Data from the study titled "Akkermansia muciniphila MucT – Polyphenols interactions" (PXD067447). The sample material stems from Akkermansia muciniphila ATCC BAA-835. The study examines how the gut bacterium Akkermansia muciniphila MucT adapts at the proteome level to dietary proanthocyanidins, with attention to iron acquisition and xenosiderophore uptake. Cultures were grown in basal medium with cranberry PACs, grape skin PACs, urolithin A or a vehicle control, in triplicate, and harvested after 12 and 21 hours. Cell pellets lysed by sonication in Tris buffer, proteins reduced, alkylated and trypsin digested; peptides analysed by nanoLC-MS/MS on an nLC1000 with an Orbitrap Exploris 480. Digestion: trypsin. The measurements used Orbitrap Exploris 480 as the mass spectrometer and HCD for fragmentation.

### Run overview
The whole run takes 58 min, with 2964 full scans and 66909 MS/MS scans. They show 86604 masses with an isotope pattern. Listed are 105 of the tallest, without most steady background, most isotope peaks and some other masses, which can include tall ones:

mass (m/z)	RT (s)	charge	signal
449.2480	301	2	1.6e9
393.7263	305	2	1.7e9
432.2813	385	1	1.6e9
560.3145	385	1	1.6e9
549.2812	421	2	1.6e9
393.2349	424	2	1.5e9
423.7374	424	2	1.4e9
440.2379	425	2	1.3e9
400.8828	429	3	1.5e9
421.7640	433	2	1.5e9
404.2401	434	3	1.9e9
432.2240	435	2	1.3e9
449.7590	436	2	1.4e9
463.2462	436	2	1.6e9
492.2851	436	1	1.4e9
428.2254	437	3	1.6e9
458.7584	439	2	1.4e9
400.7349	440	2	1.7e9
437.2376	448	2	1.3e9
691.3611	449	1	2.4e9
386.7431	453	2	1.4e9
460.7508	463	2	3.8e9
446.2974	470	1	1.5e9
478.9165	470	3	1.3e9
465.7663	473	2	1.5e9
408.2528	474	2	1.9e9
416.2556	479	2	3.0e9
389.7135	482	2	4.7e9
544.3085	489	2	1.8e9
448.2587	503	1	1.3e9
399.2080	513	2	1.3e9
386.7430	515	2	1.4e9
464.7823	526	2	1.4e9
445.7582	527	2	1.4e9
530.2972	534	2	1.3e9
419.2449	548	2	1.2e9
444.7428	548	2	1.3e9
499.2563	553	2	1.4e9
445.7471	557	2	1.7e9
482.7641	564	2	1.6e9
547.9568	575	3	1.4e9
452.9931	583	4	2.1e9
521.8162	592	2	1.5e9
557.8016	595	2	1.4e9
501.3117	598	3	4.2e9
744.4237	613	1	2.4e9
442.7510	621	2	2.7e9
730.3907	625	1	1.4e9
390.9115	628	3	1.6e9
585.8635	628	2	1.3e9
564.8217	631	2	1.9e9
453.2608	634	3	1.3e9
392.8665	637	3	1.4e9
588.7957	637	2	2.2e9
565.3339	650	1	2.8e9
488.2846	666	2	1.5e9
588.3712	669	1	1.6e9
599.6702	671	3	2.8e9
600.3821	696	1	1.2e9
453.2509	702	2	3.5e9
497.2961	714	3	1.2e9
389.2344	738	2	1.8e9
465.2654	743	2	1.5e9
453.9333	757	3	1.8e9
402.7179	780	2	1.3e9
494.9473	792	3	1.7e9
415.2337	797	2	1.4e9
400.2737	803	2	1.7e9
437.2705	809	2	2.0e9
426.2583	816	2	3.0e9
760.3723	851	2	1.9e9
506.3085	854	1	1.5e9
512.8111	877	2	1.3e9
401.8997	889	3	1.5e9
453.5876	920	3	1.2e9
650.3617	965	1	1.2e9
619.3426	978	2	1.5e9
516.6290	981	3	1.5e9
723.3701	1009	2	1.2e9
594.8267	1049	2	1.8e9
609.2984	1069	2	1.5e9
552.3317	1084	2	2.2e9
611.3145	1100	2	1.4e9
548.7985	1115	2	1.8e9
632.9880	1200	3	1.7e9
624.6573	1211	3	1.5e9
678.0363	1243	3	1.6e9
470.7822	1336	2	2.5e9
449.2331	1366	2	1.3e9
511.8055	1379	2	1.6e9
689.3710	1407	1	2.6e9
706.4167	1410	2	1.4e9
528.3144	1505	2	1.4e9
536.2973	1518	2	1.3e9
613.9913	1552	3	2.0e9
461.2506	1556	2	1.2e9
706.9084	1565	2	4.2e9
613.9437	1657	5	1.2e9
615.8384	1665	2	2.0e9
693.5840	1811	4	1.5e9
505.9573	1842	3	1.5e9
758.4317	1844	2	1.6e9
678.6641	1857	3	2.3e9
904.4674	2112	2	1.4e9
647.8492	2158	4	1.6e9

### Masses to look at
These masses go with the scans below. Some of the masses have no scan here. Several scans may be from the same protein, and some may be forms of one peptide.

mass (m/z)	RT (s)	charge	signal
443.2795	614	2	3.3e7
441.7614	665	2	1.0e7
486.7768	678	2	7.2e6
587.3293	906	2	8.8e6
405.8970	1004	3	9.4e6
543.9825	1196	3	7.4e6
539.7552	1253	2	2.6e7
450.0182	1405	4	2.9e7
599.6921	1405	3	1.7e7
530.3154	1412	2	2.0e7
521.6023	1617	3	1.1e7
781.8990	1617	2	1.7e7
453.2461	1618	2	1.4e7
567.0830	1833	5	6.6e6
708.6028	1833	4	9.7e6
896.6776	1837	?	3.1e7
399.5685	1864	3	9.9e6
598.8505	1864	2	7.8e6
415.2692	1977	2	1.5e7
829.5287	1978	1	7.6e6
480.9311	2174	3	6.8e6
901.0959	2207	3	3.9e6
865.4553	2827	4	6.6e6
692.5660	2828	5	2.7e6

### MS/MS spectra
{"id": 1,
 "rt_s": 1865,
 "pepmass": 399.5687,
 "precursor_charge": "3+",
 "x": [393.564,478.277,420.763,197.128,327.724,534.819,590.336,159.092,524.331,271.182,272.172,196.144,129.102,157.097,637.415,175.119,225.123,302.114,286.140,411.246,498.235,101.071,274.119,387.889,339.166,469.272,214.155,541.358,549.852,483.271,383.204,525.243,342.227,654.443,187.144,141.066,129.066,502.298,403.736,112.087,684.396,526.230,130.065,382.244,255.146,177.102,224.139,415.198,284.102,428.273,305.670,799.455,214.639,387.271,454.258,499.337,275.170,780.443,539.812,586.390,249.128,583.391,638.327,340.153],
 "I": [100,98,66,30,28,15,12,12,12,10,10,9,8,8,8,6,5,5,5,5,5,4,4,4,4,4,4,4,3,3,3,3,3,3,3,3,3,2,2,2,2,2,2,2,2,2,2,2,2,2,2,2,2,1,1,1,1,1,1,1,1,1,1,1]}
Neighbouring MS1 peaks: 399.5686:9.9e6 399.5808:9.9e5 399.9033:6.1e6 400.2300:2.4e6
Likeliest peptide: QLDWLLRPR 99%
Source protein: RNA helicase (Amuc_0808, B2UQA6)
Fragment annotation: 101.071 a(1), 112.087 Imm-R-NH3, 159.092 Imm-W, 175.119 y(1), 214.155 a(2), 214.639 y(3)^2, 224.139 b(2)-H2O, 225.123 b(2)-NH3, 255.146 y(2)-NH3, 271.182 y(4)^2, 272.172 y(2), 274.119 DW-CO internal, 302.114 DW internal, 327.724 y(5)^2, 339.166 b(3)-H2O, 340.153 b(3)-NH3, 393.564 p-H2O^3, 411.246 y(3)-NH3, 415.198 LDW internal, 420.763 y(6)^2, 428.273 y(3), 454.258 b(7)-H2O^2, 469.272 y(7)-H2O^2, 478.277 y(7)^2, 524.331 y(4)-NH3, 525.243 b(4)-H2O, 526.230 b(4)-NH3, 534.819 y(8)^2, 541.358 y(4), 637.415 y(5)-NH3, 638.327 b(5)-H2O, 654.443 y(5)

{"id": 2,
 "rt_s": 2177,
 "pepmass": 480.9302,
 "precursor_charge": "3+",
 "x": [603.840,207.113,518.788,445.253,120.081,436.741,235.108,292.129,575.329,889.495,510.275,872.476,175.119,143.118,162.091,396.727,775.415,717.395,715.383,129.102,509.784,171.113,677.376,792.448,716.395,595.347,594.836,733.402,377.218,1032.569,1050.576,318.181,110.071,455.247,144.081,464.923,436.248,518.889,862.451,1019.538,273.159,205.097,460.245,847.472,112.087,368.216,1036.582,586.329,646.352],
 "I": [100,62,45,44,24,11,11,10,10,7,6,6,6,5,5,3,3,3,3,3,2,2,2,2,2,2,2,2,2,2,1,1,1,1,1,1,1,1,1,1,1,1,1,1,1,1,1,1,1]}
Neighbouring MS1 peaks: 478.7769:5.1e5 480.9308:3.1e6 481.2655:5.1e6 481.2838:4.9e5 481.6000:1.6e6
Likeliest peptide: SFGIFPGSGLFRR 99%
Source protein: RNA helicase (Amuc_0808, B2UQA6)
Fragment annotation: 112.087 Imm-R-NH3, 120.081 Imm-F, 143.118 GI-CO internal, 171.113 GI internal, 175.119 y(1), 205.097 FG internal, 207.113 a(2), 235.108 b(2), 292.129 b(3), 318.181 FGI internal, 368.216 y(6)^2, 396.727 y(7)^2, 436.248 y(8)-H2O^2, 436.741 y(8)-NH3^2, 445.253 y(8)^2, 509.784 y(9)-H2O^2, 510.275 y(9)-NH3^2, 518.788 y(9)^2, 575.329 y(10)^2, 594.836 y(11)-H2O^2, 603.840 y(11)^2, 677.376 y(12)^2, 775.415 y(7)-NH3, 792.448 y(7), 872.476 y(8)-NH3, 889.495 y(8), 1019.538 y(9)-NH3

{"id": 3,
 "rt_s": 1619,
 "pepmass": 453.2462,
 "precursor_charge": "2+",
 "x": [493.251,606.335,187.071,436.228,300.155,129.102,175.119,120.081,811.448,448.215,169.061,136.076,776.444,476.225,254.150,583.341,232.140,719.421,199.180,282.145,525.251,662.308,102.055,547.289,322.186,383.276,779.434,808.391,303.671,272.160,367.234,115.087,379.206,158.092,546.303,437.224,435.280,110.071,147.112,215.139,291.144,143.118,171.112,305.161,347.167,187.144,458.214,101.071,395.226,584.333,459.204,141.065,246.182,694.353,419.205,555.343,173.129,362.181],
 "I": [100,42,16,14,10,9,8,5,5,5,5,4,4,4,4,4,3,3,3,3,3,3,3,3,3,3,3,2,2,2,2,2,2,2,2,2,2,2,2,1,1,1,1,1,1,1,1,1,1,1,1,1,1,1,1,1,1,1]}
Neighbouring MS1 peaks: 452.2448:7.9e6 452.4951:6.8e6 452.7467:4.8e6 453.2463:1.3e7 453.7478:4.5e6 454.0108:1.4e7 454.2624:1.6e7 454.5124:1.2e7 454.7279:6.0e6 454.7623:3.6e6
Likeliest peptide: EGLLGGGFR 99%
Source protein: RNA helicase (Amuc_0808, B2UQA6)
Fragment annotation: 102.055 a(1), 120.081 Imm-F, 143.118 GL-CO internal, 158.092 y(1)-NH3, 169.061 b(2)-H2O, 171.112 GL internal, 175.119 y(1), 187.071 b(2), 272.160 a(3), 282.145 b(3)-H2O, 300.155 b(3), 303.671 y(6)^2, 305.161 y(2)-NH3, 322.186 y(2), 362.181 y(3)-NH3, 379.206 y(3), 395.226 b(4)-H2O, 419.205 y(4)-NH3, 436.228 y(4), 476.225 y(5)-NH3, 493.251 y(5), 606.335 y(6), 719.421 y(7), 776.444 y(8)

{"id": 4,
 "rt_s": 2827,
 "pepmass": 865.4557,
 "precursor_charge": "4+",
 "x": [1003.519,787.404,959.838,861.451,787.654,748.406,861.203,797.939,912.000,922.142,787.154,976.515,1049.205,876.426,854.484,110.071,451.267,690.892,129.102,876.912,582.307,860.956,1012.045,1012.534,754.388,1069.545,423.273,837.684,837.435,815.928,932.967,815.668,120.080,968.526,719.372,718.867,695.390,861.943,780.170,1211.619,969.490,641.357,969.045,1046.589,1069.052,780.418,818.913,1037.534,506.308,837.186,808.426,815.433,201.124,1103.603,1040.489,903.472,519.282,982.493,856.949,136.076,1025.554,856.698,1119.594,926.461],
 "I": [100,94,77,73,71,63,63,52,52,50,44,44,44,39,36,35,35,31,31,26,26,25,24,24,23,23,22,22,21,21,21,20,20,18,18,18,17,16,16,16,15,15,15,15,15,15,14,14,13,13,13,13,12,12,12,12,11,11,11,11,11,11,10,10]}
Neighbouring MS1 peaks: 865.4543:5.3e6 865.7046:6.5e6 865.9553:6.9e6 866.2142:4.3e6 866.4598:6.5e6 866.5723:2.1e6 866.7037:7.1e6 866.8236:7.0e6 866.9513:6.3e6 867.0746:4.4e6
Likeliest peptide: LSLHMLGREPSTNAEDLVDVAAEIAMGRPLPR 99%
Source protein: RNA helicase (Amuc_0808, B2UQA6)
Fragment annotation: 110.071 Imm-H, 201.124 b(2), 423.273 a(4), 451.267 b(4), 519.282 b(9)^2, 582.307 b(5), 641.357 y(12)^2, 690.892 y(13)^2, 695.390 b(6), 718.867 b(13)^2, 719.372 b(13)^2 iso1, 748.406 y(14)^2, 754.388 b(14)^2, 787.154 y(29)^4, 787.404 y(29)^4 iso1, 787.654 y(29)^4 iso2, 797.939 y(15)^2, 818.913 b(15)^2, 837.186 y(31)^4, 837.435 y(31)^4 iso1, 837.684 y(31)^4 iso2, 854.484 y(16)^2, 860.956 p-H2O^4, 861.203 p-NH3^4, 861.451 p-NH3^4 iso1, 876.426 b(16)^2, 903.472 y(17)-NH3^2, 912.000 y(17)^2, 922.142 b(26)^3, 932.967 b(17)^2, 959.838 y(27)^3, 976.515 y(18)^2, 982.493 b(18)^2, 1003.519 y(28)^3, 1012.045 y(19)^2, 1049.205 y(29)^3, 1069.052 y(20)^2, 1069.545 y(20)^2 iso1, 1119.594 y(21)^2, 1211.619 y(23)^2

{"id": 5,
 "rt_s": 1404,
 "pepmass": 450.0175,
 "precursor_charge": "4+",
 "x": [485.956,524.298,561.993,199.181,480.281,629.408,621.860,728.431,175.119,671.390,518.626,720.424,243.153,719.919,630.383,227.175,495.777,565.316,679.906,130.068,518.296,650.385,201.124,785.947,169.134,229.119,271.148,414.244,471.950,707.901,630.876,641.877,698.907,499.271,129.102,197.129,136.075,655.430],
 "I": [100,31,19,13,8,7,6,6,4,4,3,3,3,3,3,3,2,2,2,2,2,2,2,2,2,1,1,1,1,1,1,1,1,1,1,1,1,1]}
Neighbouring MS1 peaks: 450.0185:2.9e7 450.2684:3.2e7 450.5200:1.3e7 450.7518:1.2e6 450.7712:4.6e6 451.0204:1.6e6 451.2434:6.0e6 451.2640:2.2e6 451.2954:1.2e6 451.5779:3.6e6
Likeliest peptide: IIDPVLRPTYIANRR 90%
Source protein: N-acetylmuramoyl-L-alanine amidase (Amuc_0664, B2UPW6)
Fragment annotation: 136.075 Imm-Y, 169.134 PV-CO internal, 175.119 y(1), 197.129 PV internal, 199.181 a(2), 201.124 ID-CO internal, 227.175 b(2), 229.119 ID internal, 485.956 y(12)^3, 495.777 y(8)^2, 499.271 y(4)-NH3, 524.298 y(13)^3, 561.993 y(14)^3, 565.316 y(9)-NH3^2, 621.860 y(10)-NH3^2, 671.390 y(11)-NH3^2, 679.906 y(11)^2, 719.919 y(12)-NH3^2, 720.424 y(12)-NH3^2 iso1, 728.431 y(12)^2, 785.947 y(13)^2

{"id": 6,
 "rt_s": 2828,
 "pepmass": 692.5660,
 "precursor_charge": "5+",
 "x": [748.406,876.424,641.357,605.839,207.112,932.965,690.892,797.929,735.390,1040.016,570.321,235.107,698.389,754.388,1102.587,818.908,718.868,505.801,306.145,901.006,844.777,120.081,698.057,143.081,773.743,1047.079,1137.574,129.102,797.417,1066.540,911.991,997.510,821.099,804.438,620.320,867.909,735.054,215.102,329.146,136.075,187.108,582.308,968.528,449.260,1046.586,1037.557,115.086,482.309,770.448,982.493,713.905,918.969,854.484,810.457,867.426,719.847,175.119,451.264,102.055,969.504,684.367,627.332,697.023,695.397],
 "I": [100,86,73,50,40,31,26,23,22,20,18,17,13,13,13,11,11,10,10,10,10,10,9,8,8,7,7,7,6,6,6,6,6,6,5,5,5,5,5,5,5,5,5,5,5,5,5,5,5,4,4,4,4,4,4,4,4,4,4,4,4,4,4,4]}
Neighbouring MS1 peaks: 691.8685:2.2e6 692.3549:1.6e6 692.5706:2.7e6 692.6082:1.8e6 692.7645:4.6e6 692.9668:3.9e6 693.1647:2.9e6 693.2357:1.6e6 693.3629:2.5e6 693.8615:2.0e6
Same neutral mass as scan 4, in a different charge state and at about the same time. Recurring here: that scan's b(16)^2, b(17)^2, b(18)^2, y(12)^2, y(13)^2, y(14)^2, y(16)^2 and y(17)^2.
Likeliest peptide: LSLHMLGREPSTNAEDLVDVAAEIAMGRPLPR 99%
Source protein: RNA helicase (Amuc_0808, B2UQA6)
Fragment annotation: 102.055 Imm-E, 115.086 AA-CO internal, 143.081 AA internal, 175.119 y(1), 187.108 VD-CO internal, 215.102 VD internal, 449.260 y(8)^2, 451.264 b(4), 482.309 y(4), 505.801 y(9)^2, 570.321 y(10)^2, 582.308 b(5), 605.839 y(11)^2, 641.357 y(12)^2, 690.892 y(13)^2, 695.397 b(6), 718.868 b(13)^2, 748.406 y(14)^2, 754.388 b(14)^2, 818.908 b(15)^2, 854.484 y(16)^2, 867.426 b(16)-H2O^2, 867.909 b(16)-NH3^2, 876.424 b(16)^2, 911.991 y(17)^2, 932.965 b(17)^2, 982.493 b(18)^2, 1037.557 b(9), 1040.016 b(19)^2
Another precursor seems to contribute: SFAAADPLTDKIGQNVADFLAADMKR [z=4] - 235.107 b(2), 306.145 b(3), 620.320 y(5), 804.438 y(7), 1066.540 y(9), 1137.574 y(10)

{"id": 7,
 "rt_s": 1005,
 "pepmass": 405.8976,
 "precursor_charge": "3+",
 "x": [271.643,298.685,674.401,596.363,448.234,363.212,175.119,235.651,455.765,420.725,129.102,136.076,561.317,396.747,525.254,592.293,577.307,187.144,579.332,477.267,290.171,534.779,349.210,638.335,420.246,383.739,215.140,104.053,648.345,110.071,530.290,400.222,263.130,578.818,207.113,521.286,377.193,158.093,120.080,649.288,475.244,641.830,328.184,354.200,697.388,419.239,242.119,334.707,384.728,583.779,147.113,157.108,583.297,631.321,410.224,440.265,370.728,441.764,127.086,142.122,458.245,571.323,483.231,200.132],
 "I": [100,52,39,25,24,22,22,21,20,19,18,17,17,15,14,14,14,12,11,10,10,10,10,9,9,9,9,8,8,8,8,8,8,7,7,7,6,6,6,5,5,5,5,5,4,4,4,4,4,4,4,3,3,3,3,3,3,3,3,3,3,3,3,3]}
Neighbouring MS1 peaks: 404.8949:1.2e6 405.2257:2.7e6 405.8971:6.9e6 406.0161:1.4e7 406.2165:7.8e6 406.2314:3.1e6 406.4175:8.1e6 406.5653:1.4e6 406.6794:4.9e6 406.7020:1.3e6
Likeliest peptide: RRNDILAAMR 99%
Source protein: RNA helicase (Amuc_0808, B2UQA6)
Fragment annotation: 104.053 Imm-M, 157.108 b(2)^2, 158.093 y(1)-NH3, 175.119 y(1), 263.130 b(4)-NH3^2, 271.643 b(4)^2, 328.184 b(5)^2, 377.193 y(3), 384.728 b(6)^2, 400.222 p-NH3^3, 410.224 b(3)-NH3, 420.246 b(7)^2, 448.234 y(4), 455.765 b(8)^2, 521.286 b(9)^2, 525.254 b(4)-NH3, 530.290 y(9)^2, 561.317 y(5), 638.335 b(5)-NH3, 674.401 y(6)

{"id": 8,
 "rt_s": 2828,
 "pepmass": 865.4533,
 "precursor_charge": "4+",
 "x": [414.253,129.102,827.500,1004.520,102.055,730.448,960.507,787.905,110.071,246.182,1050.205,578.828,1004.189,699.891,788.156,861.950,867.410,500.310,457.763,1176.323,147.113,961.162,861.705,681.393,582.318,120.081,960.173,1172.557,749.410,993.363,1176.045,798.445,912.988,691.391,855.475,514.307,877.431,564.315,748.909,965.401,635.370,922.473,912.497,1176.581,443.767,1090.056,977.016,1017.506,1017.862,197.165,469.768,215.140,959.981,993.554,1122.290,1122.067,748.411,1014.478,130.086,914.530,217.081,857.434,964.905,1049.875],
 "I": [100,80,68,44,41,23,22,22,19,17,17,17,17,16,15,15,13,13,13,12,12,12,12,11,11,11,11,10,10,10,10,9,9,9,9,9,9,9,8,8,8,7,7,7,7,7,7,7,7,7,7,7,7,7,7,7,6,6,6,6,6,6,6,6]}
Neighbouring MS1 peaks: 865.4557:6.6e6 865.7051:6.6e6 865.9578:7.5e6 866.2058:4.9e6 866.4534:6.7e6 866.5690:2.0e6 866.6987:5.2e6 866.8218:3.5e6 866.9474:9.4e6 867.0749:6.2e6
Likeliest peptide: LSLHMLGREPSTNAEDLVDVAAEIAMGRPLPR 60%
Source protein: RNA helicase (Amuc_0808, B2UQA6), if the peptide is right
Fragment annotation: 102.055 Imm-E, 110.071 Imm-H, 582.318 b(5), 748.411 y(14)^2, 748.909 y(14)^2 iso1, 749.410 y(14)^2 iso2, 867.410 b(16)-H2O^2, 993.554 y(9)-NH3

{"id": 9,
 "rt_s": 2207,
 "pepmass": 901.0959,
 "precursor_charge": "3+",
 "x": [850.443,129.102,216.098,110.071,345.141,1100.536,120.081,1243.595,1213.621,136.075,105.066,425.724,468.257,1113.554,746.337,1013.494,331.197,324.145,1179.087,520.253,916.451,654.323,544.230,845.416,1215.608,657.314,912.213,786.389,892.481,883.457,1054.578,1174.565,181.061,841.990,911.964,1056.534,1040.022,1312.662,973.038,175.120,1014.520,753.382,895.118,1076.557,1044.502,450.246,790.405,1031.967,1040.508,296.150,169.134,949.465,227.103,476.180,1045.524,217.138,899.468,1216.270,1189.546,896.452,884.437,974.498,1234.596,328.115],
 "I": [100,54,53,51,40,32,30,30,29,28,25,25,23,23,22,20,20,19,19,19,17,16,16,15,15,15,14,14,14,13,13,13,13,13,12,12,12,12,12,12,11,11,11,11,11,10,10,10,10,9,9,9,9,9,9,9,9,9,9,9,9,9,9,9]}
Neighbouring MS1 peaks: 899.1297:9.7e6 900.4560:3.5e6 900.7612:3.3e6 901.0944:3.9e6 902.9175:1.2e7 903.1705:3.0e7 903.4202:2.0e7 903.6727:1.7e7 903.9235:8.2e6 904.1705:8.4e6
Likeliest peptide: SQEMFMN(deam)NMKFVLSYPVADHPSK 35%; SQEMFMNN(deam)MKFVLSYPVADHPSK 35%; SQEMFMNNMKFVLSYPVADHPSK via the M+1 peak 15%
Source protein: N-acetylmuramoyl-L-alanine amidase (Amuc_0664, B2UPW6)
Fragment annotation, assuming the first: 110.071 Imm-H, 120.081 Imm-F, 129.102 y(1)-H2O, 136.075 Imm-Y, 216.098 b(2), 328.115 b(3)-NH3, 331.197 y(3), 345.141 b(3), 425.724 y(8)^2, 450.246 y(4)-H2O, 468.257 y(4), 476.180 b(4), 520.253 PVADH internal, 654.323 y(6), 753.382 y(7), 850.443 y(8), 1013.494 y(9), 1100.536 y(10), 1213.621 y(11), 1243.595 y(21)^2

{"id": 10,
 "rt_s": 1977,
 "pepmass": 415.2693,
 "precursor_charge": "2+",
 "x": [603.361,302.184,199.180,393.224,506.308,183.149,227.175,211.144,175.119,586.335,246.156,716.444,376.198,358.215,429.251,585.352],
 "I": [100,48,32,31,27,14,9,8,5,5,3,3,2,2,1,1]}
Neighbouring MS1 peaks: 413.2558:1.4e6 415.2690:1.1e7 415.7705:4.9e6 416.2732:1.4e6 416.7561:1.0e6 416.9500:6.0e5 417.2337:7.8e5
Likeliest peptide: ILPLFAR 99%
Source protein: RNA helicase (Amuc_0808, B2UQA6)
Fragment annotation: 175.119 y(1), 183.149 LP-CO internal, 199.180 a(2), 211.144 LP internal, 227.175 b(2), 246.156 y(2), 302.184 y(5)^2, 358.215 PLF internal, 376.198 y(3)-NH3, 393.224 y(3), 429.251 PLFA internal, 506.308 y(4), 586.335 y(5)-NH3, 603.361 y(5), 716.444 y(6)

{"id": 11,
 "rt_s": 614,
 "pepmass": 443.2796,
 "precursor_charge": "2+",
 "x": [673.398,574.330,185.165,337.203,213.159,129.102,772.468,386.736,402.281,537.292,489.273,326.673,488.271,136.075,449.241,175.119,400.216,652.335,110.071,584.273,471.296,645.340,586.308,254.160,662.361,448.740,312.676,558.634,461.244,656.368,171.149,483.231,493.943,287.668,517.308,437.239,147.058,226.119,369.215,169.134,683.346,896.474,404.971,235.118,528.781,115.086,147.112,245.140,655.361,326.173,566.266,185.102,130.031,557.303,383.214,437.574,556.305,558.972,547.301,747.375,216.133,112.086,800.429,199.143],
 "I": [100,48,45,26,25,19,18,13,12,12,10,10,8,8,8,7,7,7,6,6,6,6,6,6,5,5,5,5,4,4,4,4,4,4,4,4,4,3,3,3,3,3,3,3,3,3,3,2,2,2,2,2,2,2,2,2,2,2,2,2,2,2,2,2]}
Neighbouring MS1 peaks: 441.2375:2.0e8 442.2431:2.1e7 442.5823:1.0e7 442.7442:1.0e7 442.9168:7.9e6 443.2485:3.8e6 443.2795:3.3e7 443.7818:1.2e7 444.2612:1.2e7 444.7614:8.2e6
Likeliest peptide: IVVGDKVR 99%
Source protein: Translation initiation factor IF-1 (infA, B2URH3)
Fragment annotation: 112.086 Imm-R-NH3, 171.149 VV-CO internal, 175.119 y(1), 185.165 a(2), 199.143 VV internal, 213.159 b(2), 287.668 y(5)^2, 337.203 y(6)^2, 386.736 y(7)^2, 400.216 VGDK internal, 402.281 y(3), 517.308 y(4), 557.303 y(5)-NH3, 574.330 y(5), 656.368 y(6)-NH3, 673.398 y(6), 772.468 y(7)

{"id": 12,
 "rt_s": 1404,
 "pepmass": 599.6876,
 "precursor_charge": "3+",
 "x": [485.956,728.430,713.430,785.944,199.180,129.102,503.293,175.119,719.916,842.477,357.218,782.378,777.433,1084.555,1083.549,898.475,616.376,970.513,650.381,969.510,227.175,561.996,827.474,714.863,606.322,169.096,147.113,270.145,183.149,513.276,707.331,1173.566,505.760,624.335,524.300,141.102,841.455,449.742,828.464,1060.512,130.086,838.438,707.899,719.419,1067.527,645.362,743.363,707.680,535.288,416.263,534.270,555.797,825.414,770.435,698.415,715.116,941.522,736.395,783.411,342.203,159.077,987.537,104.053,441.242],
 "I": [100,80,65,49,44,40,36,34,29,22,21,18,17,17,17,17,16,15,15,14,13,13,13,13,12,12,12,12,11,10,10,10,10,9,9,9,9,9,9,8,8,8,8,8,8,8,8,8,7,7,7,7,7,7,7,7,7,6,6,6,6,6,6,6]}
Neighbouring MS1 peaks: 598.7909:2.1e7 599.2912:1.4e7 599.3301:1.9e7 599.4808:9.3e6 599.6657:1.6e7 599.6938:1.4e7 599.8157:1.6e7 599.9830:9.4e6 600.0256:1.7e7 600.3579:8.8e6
The same neutral mass as scan 5, in a different charge state and at about the same time. The peaks in common include scan 5's b(2), y(1), y(12)^2, y(12)^3, y(13)^2, y(13)^3 and y(14)^3.
Likeliest peptide: IIDPVLRPTYIANRR 90%
Source protein: N-acetylmuramoyl-L-alanine amidase (Amuc_0664, B2UPW6)
Fragment annotation: 175.119 y(1), 199.180 a(2), 227.175 b(2), 342.203 b(3), 485.956 y(12)^3, 524.300 y(13)^3, 561.996 y(14)^3, 719.419 y(12)-H2O^2, 719.916 y(12)-NH3^2, 728.430 y(12)^2, 777.433 y(13)-NH3^2, 785.944 y(13)^2, 842.477 y(14)^2
Another precursor seems to contribute: EGLRNVTAGANPISLQR [z=3] - 416.263 y(3), 503.293 y(4), 616.376 y(5), 713.430 y(6), 827.474 y(7), 841.455 b(8), 898.475 b(9), 969.510 b(10), 1083.549 b(11)

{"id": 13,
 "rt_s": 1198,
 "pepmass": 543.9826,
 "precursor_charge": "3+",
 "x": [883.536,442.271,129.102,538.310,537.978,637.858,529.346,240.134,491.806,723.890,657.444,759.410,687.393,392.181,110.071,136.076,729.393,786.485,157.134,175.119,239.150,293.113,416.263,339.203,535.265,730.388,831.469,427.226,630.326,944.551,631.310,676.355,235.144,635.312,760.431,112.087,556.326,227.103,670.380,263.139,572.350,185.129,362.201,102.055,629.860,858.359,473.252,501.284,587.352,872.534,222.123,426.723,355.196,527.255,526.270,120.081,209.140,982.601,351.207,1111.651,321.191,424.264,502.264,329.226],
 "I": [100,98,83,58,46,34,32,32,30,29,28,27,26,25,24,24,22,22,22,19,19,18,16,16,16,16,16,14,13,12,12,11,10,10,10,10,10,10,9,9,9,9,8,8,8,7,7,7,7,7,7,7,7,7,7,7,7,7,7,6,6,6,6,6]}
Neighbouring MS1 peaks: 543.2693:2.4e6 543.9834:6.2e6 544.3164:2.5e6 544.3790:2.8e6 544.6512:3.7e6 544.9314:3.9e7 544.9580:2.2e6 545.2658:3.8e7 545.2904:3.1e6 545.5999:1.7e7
Likeliest peptide: QKVYEVPEKIQIR 99%
Source protein: N-acetylmuramoyl-L-alanine amidase (Amuc_0664, B2UPW6)
Fragment annotation: 102.055 Imm-E, 112.087 Imm-R-NH3, 120.081 b(2)-H2O^2, 136.076 Imm-Y, 175.119 y(1), 227.103 PE internal, 235.144 VY-CO internal, 239.150 b(2)-H2O, 240.134 b(2)-NH3, 263.139 VY internal, 293.113 YE internal, 329.226 y(5)^2, 339.203 b(3)-NH3, 355.196 PEK internal, 392.181 VYE internal, 416.263 y(3), 442.271 y(7)^2, 491.806 y(8)^2, 501.284 b(4)-H2O, 502.264 b(4)-NH3, 529.346 y(4), 537.978 p-H2O^3, 538.310 p-NH3^3, 556.326 y(9)^2, 630.326 b(5)-H2O, 631.310 b(5)-NH3, 637.858 y(10)^2, 657.444 y(5), 687.393 y(11)^2, 729.393 b(6)-H2O, 786.485 y(6), 883.536 y(7), 982.601 y(8), 1111.651 y(9)

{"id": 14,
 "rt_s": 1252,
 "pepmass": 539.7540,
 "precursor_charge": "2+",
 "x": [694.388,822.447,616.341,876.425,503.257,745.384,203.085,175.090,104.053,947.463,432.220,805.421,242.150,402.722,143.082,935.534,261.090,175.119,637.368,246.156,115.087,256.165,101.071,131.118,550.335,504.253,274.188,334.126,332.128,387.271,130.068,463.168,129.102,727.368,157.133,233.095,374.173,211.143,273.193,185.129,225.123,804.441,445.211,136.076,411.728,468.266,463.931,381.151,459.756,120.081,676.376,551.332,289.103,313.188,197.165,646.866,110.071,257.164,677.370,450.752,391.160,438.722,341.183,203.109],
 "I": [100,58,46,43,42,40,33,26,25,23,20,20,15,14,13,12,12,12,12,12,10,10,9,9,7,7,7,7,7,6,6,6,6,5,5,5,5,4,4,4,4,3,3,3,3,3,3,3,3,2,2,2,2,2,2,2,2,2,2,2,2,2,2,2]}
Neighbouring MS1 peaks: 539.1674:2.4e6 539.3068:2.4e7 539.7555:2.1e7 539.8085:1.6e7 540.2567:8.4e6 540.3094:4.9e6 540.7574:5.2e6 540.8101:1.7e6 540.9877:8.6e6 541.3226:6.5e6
Likeliest peptide: MAMELAGEAR 99%
Source protein: RNA helicase (Amuc_0808, B2UQA6)
Fragment annotation: 104.053 Imm-M, 157.133 LA-CO internal, 175.090 a(2), 175.119 y(1), 185.129 LA internal, 203.085 b(2), 233.095 ME-CO internal, 242.150 LAG internal, 246.156 y(2), 261.090 ME internal, 332.128 AME internal, 334.126 b(3), 374.173 MEL internal, 432.220 y(4), 445.211 AMEL internal, 463.168 b(4), 503.257 y(5), 616.341 y(6), 727.368 y(7)-H2O, 745.384 y(7), 876.425 y(8), 947.463 y(9)
Another precursor seems to contribute: AALQGSYIVR [z=2] - 143.082 b(2), 256.165 b(3), 274.188 y(2), 387.271 y(3), 550.335 y(4), 637.368 y(5), 694.388 y(6), 822.447 y(7), 935.534 y(8)

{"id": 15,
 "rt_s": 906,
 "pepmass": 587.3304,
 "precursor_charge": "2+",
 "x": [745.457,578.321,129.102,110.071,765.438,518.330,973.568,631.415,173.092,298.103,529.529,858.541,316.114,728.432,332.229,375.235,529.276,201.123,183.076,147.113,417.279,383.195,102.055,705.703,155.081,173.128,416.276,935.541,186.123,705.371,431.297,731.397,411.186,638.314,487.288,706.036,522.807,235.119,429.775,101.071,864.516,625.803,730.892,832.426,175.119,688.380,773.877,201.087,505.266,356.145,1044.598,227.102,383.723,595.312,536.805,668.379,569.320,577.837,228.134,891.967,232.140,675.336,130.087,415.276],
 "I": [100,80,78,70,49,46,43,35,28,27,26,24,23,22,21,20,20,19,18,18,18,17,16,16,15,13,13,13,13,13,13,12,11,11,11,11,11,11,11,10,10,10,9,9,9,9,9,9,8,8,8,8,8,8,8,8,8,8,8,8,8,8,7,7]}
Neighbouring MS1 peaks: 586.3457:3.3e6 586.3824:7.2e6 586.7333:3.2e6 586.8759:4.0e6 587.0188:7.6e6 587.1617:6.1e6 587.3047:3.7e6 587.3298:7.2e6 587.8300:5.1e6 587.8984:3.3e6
Likeliest peptide: EADINLSVGKK 99%
Source protein: N-acetylmuramoyl-L-alanine amidase (Amuc_0664, B2UPW6)
Fragment annotation: 102.055 a(1), 129.102 y(1)-H2O, 130.087 y(1)-NH3, 147.113 y(1), 173.092 a(2), 173.128 LS-CO internal, 183.076 b(2)-H2O, 186.123 GK internal, 201.087 b(2), 201.123 LS internal, 228.134 IN internal, 298.103 b(3)-H2O, 316.114 b(3), 332.229 y(3), 411.186 b(4)-H2O, 429.775 y(8)^2, 431.297 y(4), 487.288 y(9)^2, 505.266 b(10)-H2O^2, 518.330 y(5), 522.807 y(10)^2, 578.321 p-H2O^2, 631.415 y(6), 638.314 b(6)-H2O, 728.432 y(7)-NH3, 745.457 y(7), 858.541 y(8), 973.568 y(9), 1044.598 y(10)

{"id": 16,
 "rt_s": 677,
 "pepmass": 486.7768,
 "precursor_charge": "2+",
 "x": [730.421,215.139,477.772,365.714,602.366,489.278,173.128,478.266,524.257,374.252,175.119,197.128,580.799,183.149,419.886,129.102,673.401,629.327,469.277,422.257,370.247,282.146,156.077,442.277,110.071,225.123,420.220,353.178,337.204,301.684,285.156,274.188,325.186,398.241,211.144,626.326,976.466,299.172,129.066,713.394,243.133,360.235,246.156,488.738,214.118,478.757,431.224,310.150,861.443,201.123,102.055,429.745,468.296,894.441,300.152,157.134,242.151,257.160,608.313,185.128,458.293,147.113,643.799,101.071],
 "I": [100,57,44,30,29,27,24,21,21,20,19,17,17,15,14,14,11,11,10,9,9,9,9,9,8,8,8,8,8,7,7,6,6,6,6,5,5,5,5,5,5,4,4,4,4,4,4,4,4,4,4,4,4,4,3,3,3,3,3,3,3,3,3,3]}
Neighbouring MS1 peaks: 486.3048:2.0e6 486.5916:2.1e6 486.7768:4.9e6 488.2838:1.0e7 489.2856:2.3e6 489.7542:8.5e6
Likeliest peptide: EIGALDKAR 99%
Source protein: RNA helicase (Amuc_0808, B2UQA6)
Fragment annotation: 101.071 GA-CO internal, 102.055 a(1), 129.066 GA internal, 157.134 AL-CO internal, 175.119 y(1), 185.128 AL internal, 215.139 a(2), 225.123 b(2)-H2O, 242.151 IGA internal, 243.133 b(2), 246.156 y(2), 282.146 b(3)-H2O, 300.152 b(3), 301.684 y(5)^2, 337.204 y(6)^2, 353.178 b(4)-H2O, 365.714 y(7)^2, 374.252 y(3), 422.257 y(8)^2, 477.772 p-H2O^2, 478.266 p-NH3^2, 489.278 y(4), 602.366 y(5), 673.401 y(6), 713.394 y(7)-NH3, 730.421 y(7)

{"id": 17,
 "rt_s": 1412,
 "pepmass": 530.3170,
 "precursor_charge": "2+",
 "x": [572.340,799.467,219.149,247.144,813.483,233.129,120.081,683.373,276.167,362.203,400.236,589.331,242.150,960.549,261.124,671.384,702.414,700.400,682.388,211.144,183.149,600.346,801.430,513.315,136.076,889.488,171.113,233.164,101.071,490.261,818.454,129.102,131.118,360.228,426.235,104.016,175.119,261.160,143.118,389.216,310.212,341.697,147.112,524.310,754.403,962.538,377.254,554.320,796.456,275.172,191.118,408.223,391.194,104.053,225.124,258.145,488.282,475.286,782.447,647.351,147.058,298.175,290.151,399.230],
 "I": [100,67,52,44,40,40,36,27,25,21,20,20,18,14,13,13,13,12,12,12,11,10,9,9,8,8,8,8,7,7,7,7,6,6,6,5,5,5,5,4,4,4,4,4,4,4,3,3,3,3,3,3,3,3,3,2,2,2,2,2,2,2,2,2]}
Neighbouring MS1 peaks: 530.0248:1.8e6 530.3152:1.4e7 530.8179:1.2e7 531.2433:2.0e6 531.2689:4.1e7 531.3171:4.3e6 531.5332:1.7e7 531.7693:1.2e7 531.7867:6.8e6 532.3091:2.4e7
Likeliest peptide: VFLQPISQK 90%
Source protein: RNA helicase (Amuc_0808, B2UQA6)
Fragment annotation: 101.071 Imm-Q, 120.081 Imm-F, 129.102 y(1)-H2O, 147.112 y(1), 183.149 PI-CO internal, 211.144 PI internal, 219.149 a(2), 233.164 FL-CO internal, 242.150 LQ internal, 247.144 b(2), 258.145 y(2)-NH3, 261.160 FL internal, 275.172 y(2), 298.175 PIS internal, 341.697 y(6)-H2O^2, 360.228 b(3), 362.203 y(3), 389.216 FLQ internal, 426.235 QPIS internal, 475.286 y(4), 488.282 b(4), 572.340 y(5), 682.388 y(6)-H2O, 683.373 y(6)-NH3, 700.400 y(6), 796.456 y(7)-NH3, 813.483 y(7), 960.549 y(8)

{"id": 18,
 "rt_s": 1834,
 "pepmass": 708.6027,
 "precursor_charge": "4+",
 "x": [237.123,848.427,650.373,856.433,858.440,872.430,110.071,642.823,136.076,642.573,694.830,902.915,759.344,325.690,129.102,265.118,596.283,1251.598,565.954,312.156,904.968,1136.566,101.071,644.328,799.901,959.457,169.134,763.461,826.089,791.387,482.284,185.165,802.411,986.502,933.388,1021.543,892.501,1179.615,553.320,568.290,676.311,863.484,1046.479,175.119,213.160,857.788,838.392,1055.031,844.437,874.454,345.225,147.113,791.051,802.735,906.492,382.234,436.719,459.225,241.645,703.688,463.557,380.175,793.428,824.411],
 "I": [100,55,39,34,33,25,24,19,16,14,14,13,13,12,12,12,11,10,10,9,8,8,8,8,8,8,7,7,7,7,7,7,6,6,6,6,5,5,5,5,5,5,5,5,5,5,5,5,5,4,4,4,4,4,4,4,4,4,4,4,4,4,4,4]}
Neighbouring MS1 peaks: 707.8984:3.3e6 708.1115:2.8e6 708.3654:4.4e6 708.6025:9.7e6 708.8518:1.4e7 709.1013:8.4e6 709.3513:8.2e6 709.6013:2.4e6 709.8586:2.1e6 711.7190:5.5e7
Likeliest peptide: TYPVDFHYLPPLHDDEELPAHVAR 99%
Source protein: RNA helicase (Amuc_0808, B2UQA6)
Fragment annotation: 110.071 Imm-H, 136.076 Imm-Y, 175.119 y(1), 237.123 a(2), 241.645 y(4)^2, 265.118 b(2), 312.156 PVD internal, 325.690 y(6)^2, 345.225 y(3), 382.234 y(7)^2, 459.225 PVDF internal, 463.557 y(12)^3, 482.284 y(4), 553.320 y(5), 596.283 PVDFH internal, 642.573 y(22)^4, 642.823 y(22)^4 iso1, 650.373 y(6), 694.830 y(12)^2, 703.688 y(18)^3, 759.344 PVDFHY internal, 763.461 y(7), 791.051 y(20)^3, 791.387 y(14)-NH3^2, 799.901 y(14)^2, 856.433 y(22)^3, 892.501 y(8), 904.968 y(16)^2, 986.502 y(17)^2, 1021.543 y(9), 1055.031 y(18)^2, 1136.566 y(10), 1251.598 y(11)

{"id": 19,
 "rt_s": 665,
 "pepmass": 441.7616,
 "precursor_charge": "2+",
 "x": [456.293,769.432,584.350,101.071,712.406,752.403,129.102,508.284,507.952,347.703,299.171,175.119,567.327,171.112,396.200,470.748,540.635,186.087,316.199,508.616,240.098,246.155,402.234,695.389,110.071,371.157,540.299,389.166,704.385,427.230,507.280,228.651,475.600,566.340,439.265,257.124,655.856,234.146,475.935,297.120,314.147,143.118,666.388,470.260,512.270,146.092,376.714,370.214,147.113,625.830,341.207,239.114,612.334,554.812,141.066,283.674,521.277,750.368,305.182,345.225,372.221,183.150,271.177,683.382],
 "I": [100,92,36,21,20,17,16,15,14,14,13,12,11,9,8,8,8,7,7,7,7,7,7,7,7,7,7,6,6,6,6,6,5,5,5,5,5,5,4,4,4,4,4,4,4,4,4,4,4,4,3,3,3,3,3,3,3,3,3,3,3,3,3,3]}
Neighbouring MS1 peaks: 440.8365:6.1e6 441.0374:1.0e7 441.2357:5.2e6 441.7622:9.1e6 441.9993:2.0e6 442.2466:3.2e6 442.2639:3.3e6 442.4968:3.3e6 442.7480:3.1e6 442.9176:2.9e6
Likeliest peptide: IGQQPLAR 99%
Source protein: RNA helicase (Amuc_0808, B2UQA6)
Fragment annotation: 101.071 Imm-Q, 143.118 a(2), 171.112 b(2), 175.119 y(1), 186.087 GQ internal, 228.651 y(4)^2, 246.155 y(2), 257.124 QQ internal, 271.177 a(3), 299.171 b(3), 314.147 GQQ internal, 427.230 b(4), 439.265 y(4)-NH3, 456.293 y(4), 567.327 y(5)-NH3, 584.350 y(5), 695.389 y(6)-NH3, 712.406 y(6), 752.403 y(7)-NH3, 769.432 y(7)

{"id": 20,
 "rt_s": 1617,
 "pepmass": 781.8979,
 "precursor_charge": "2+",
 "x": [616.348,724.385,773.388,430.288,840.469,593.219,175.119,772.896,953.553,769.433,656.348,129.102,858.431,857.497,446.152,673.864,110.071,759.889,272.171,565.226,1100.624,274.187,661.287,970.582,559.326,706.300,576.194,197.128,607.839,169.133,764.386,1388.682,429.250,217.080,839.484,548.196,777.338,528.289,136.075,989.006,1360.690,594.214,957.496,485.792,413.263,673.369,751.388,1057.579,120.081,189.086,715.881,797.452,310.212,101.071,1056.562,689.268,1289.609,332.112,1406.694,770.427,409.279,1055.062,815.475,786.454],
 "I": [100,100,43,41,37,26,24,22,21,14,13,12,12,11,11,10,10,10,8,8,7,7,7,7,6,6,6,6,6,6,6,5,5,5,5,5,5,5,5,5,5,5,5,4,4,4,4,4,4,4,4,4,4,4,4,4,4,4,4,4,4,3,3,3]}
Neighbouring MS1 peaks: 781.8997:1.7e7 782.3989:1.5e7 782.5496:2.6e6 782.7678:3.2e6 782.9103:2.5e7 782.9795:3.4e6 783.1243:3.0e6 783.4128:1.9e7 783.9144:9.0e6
Likeliest peptide: DTDNFIALQDRVR 99%
Source protein: N-acetylmuramoyl-L-alanine amidase (Amuc_0664, B2UPW6)
Fragment annotation: 101.071 Imm-Q, 120.081 Imm-F, 175.119 y(1), 189.086 a(2), 217.080 b(2), 274.187 y(2), 332.112 b(3), 413.263 y(3)-NH3, 429.250 y(7)^2, 430.288 y(3), 446.152 b(4), 485.792 y(8)^2, 528.289 y(4)-NH3, 559.326 y(9)^2, 565.226 a(5), 576.194 b(5)-NH3, 593.219 b(5), 607.839 y(10)-NH3^2, 616.348 y(10)^2, 656.348 y(5)-NH3, 673.369 y(5), 673.864 y(11)^2, 689.268 b(6)-NH3, 706.300 b(6), 715.881 y(12)-NH3^2, 724.385 y(12)^2, 769.433 y(6)-NH3, 772.896 p-H2O^2, 773.388 p-NH3^2, 777.338 b(7), 786.454 y(6), 839.484 y(7)-H2O, 840.469 y(7)-NH3, 857.497 y(7), 953.553 y(8)-NH3, 970.582 y(8), 1100.624 y(9)-NH3, 1289.609 b(11), 1360.690 a(12), 1388.682 b(12)

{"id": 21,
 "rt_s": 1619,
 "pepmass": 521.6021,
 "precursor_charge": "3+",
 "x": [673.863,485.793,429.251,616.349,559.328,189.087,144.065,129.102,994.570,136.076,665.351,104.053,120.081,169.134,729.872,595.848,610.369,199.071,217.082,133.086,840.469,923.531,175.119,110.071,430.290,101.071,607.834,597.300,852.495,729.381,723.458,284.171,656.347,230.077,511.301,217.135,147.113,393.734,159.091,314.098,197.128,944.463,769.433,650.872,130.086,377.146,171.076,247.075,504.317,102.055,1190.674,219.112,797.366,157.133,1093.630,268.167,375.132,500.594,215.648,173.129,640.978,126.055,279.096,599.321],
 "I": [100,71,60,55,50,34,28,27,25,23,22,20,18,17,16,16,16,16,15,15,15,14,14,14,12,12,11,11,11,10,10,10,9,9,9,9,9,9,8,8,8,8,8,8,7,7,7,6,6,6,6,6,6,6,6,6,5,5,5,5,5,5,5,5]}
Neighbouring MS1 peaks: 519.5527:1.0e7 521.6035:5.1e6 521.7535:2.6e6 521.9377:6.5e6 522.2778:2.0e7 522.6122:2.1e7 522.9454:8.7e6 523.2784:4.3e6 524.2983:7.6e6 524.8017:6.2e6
The same neutral mass as scan 20, in a different charge state and at about the same time. Shared peaks include scan 20's b(2), y(1), y(3), y(7)^2, y(8)^2, y(9)^2, y(10)^2 and y(11)^2.
Likeliest peptide: DTDNFIALQDRVR 99%
Source protein: N-acetylmuramoyl-L-alanine amidase (Amuc_0664, B2UPW6)
Fragment annotation: 101.071 Imm-Q, 120.081 Imm-F, 175.119 y(1), 189.087 a(2), 199.071 b(2)-H2O, 215.648 y(3)^2, 217.082 b(2), 230.077 DN internal, 314.098 b(3)-H2O, 377.146 DNF internal, 393.734 y(6)^2, 429.251 y(7)^2, 430.290 y(3), 485.793 y(8)^2, 559.328 y(9)^2, 607.834 y(10)-NH3^2, 616.349 y(10)^2, 656.347 y(5)-NH3, 665.351 y(11)-NH3^2, 673.863 y(11)^2, 769.433 y(6)-NH3, 840.469 y(7)-NH3
Another precursor seems to contribute: MDQPVAAEIVNLHK [z=3] - 147.113 y(1), 247.075 b(2), 284.171 y(2), 375.132 b(3), 511.301 y(4), 610.369 y(5), 852.495 y(7), 923.531 y(8), 994.570 y(9), 1093.630 y(10)

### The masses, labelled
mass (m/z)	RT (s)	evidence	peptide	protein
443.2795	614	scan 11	IVVGDKVR	infA
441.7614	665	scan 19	IGQQPLAR	RNA helicase (B2UQA6)
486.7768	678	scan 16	EIGALDKAR	RNA helicase (B2UQA6)
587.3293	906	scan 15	EADINLSVGKK	N-acetylmuramoyl-L-alanine amidase (B2UPW6)
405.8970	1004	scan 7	RRNDILAAMR	RNA helicase (B2UQA6)
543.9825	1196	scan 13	QKVYEVPEKIQIR	N-acetylmuramoyl-L-alanine amidase (B2UPW6)
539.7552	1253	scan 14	MAMELAGEAR	RNA helicase (B2UQA6)
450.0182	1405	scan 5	IIDPVLRPTYIANRR	N-acetylmuramoyl-L-alanine amidase (B2UPW6)
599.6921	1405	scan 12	IIDPVLRPTYIANRR	N-acetylmuramoyl-L-alanine amidase (B2UPW6)
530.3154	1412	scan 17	VFLQPISQK	RNA helicase (B2UQA6)
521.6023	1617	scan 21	DTDNFIALQDRVR	N-acetylmuramoyl-L-alanine amidase (B2UPW6)
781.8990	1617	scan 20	DTDNFIALQDRVR	N-acetylmuramoyl-L-alanine amidase (B2UPW6)
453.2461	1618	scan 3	EGLLGGGFR	RNA helicase (B2UQA6)
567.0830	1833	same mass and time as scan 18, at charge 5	TYPVDFHYLPPLHDDEELPAHVAR	RNA helicase (B2UQA6)
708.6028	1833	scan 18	TYPVDFHYLPPLHDDEELPAHVAR	RNA helicase (B2UQA6)
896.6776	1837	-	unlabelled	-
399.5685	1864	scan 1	QLDWLLRPR	RNA helicase (B2UQA6)
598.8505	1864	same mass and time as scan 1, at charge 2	QLDWLLRPR	RNA helicase (B2UQA6)
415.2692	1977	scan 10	ILPLFAR	RNA helicase (B2UQA6)
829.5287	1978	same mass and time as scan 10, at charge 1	ILPLFAR	RNA helicase (B2UQA6)
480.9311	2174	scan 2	SFGIFPGSGLFRR	RNA helicase (B2UQA6)
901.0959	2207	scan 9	SQEMFMN(deam)NMKFVLSYPVADHPSK (uncertain)	N-acetylmuramoyl-L-alanine amidase (B2UPW6)
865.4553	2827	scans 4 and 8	LSLHMLGREPSTNAEDLVDVAAEIAMGRPLPR	RNA helicase (B2UQA6)
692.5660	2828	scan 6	LSLHMLGREPSTNAEDLVDVAAEIAMGRPLPR	RNA helicase (B2UQA6)

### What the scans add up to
- Scans 1, 2, 3, 4, 6, 7, 10, 14, 16, 17, 18 and 19: 11 peptides of RNA helicase (Amuc_0808, B2UQA6). These scans cover residues 13-22, 44-53, 184-207, 248-254, 400-408, 584-596, 687-695, 851-859, 1030-1061, 1121-1129 and 1156-1163 of its 1231 residues. Scan 8 may belong here too.
- Scans 5, 9, 12, 13, 15, 20 and 21: 5 peptides of N-acetylmuramoyl-L-alanine amidase (Amuc_0664, B2UPW6). These scans cover residues 60-72, 77-99, 111-125, 150-160 and 177-189 of its 339 residues.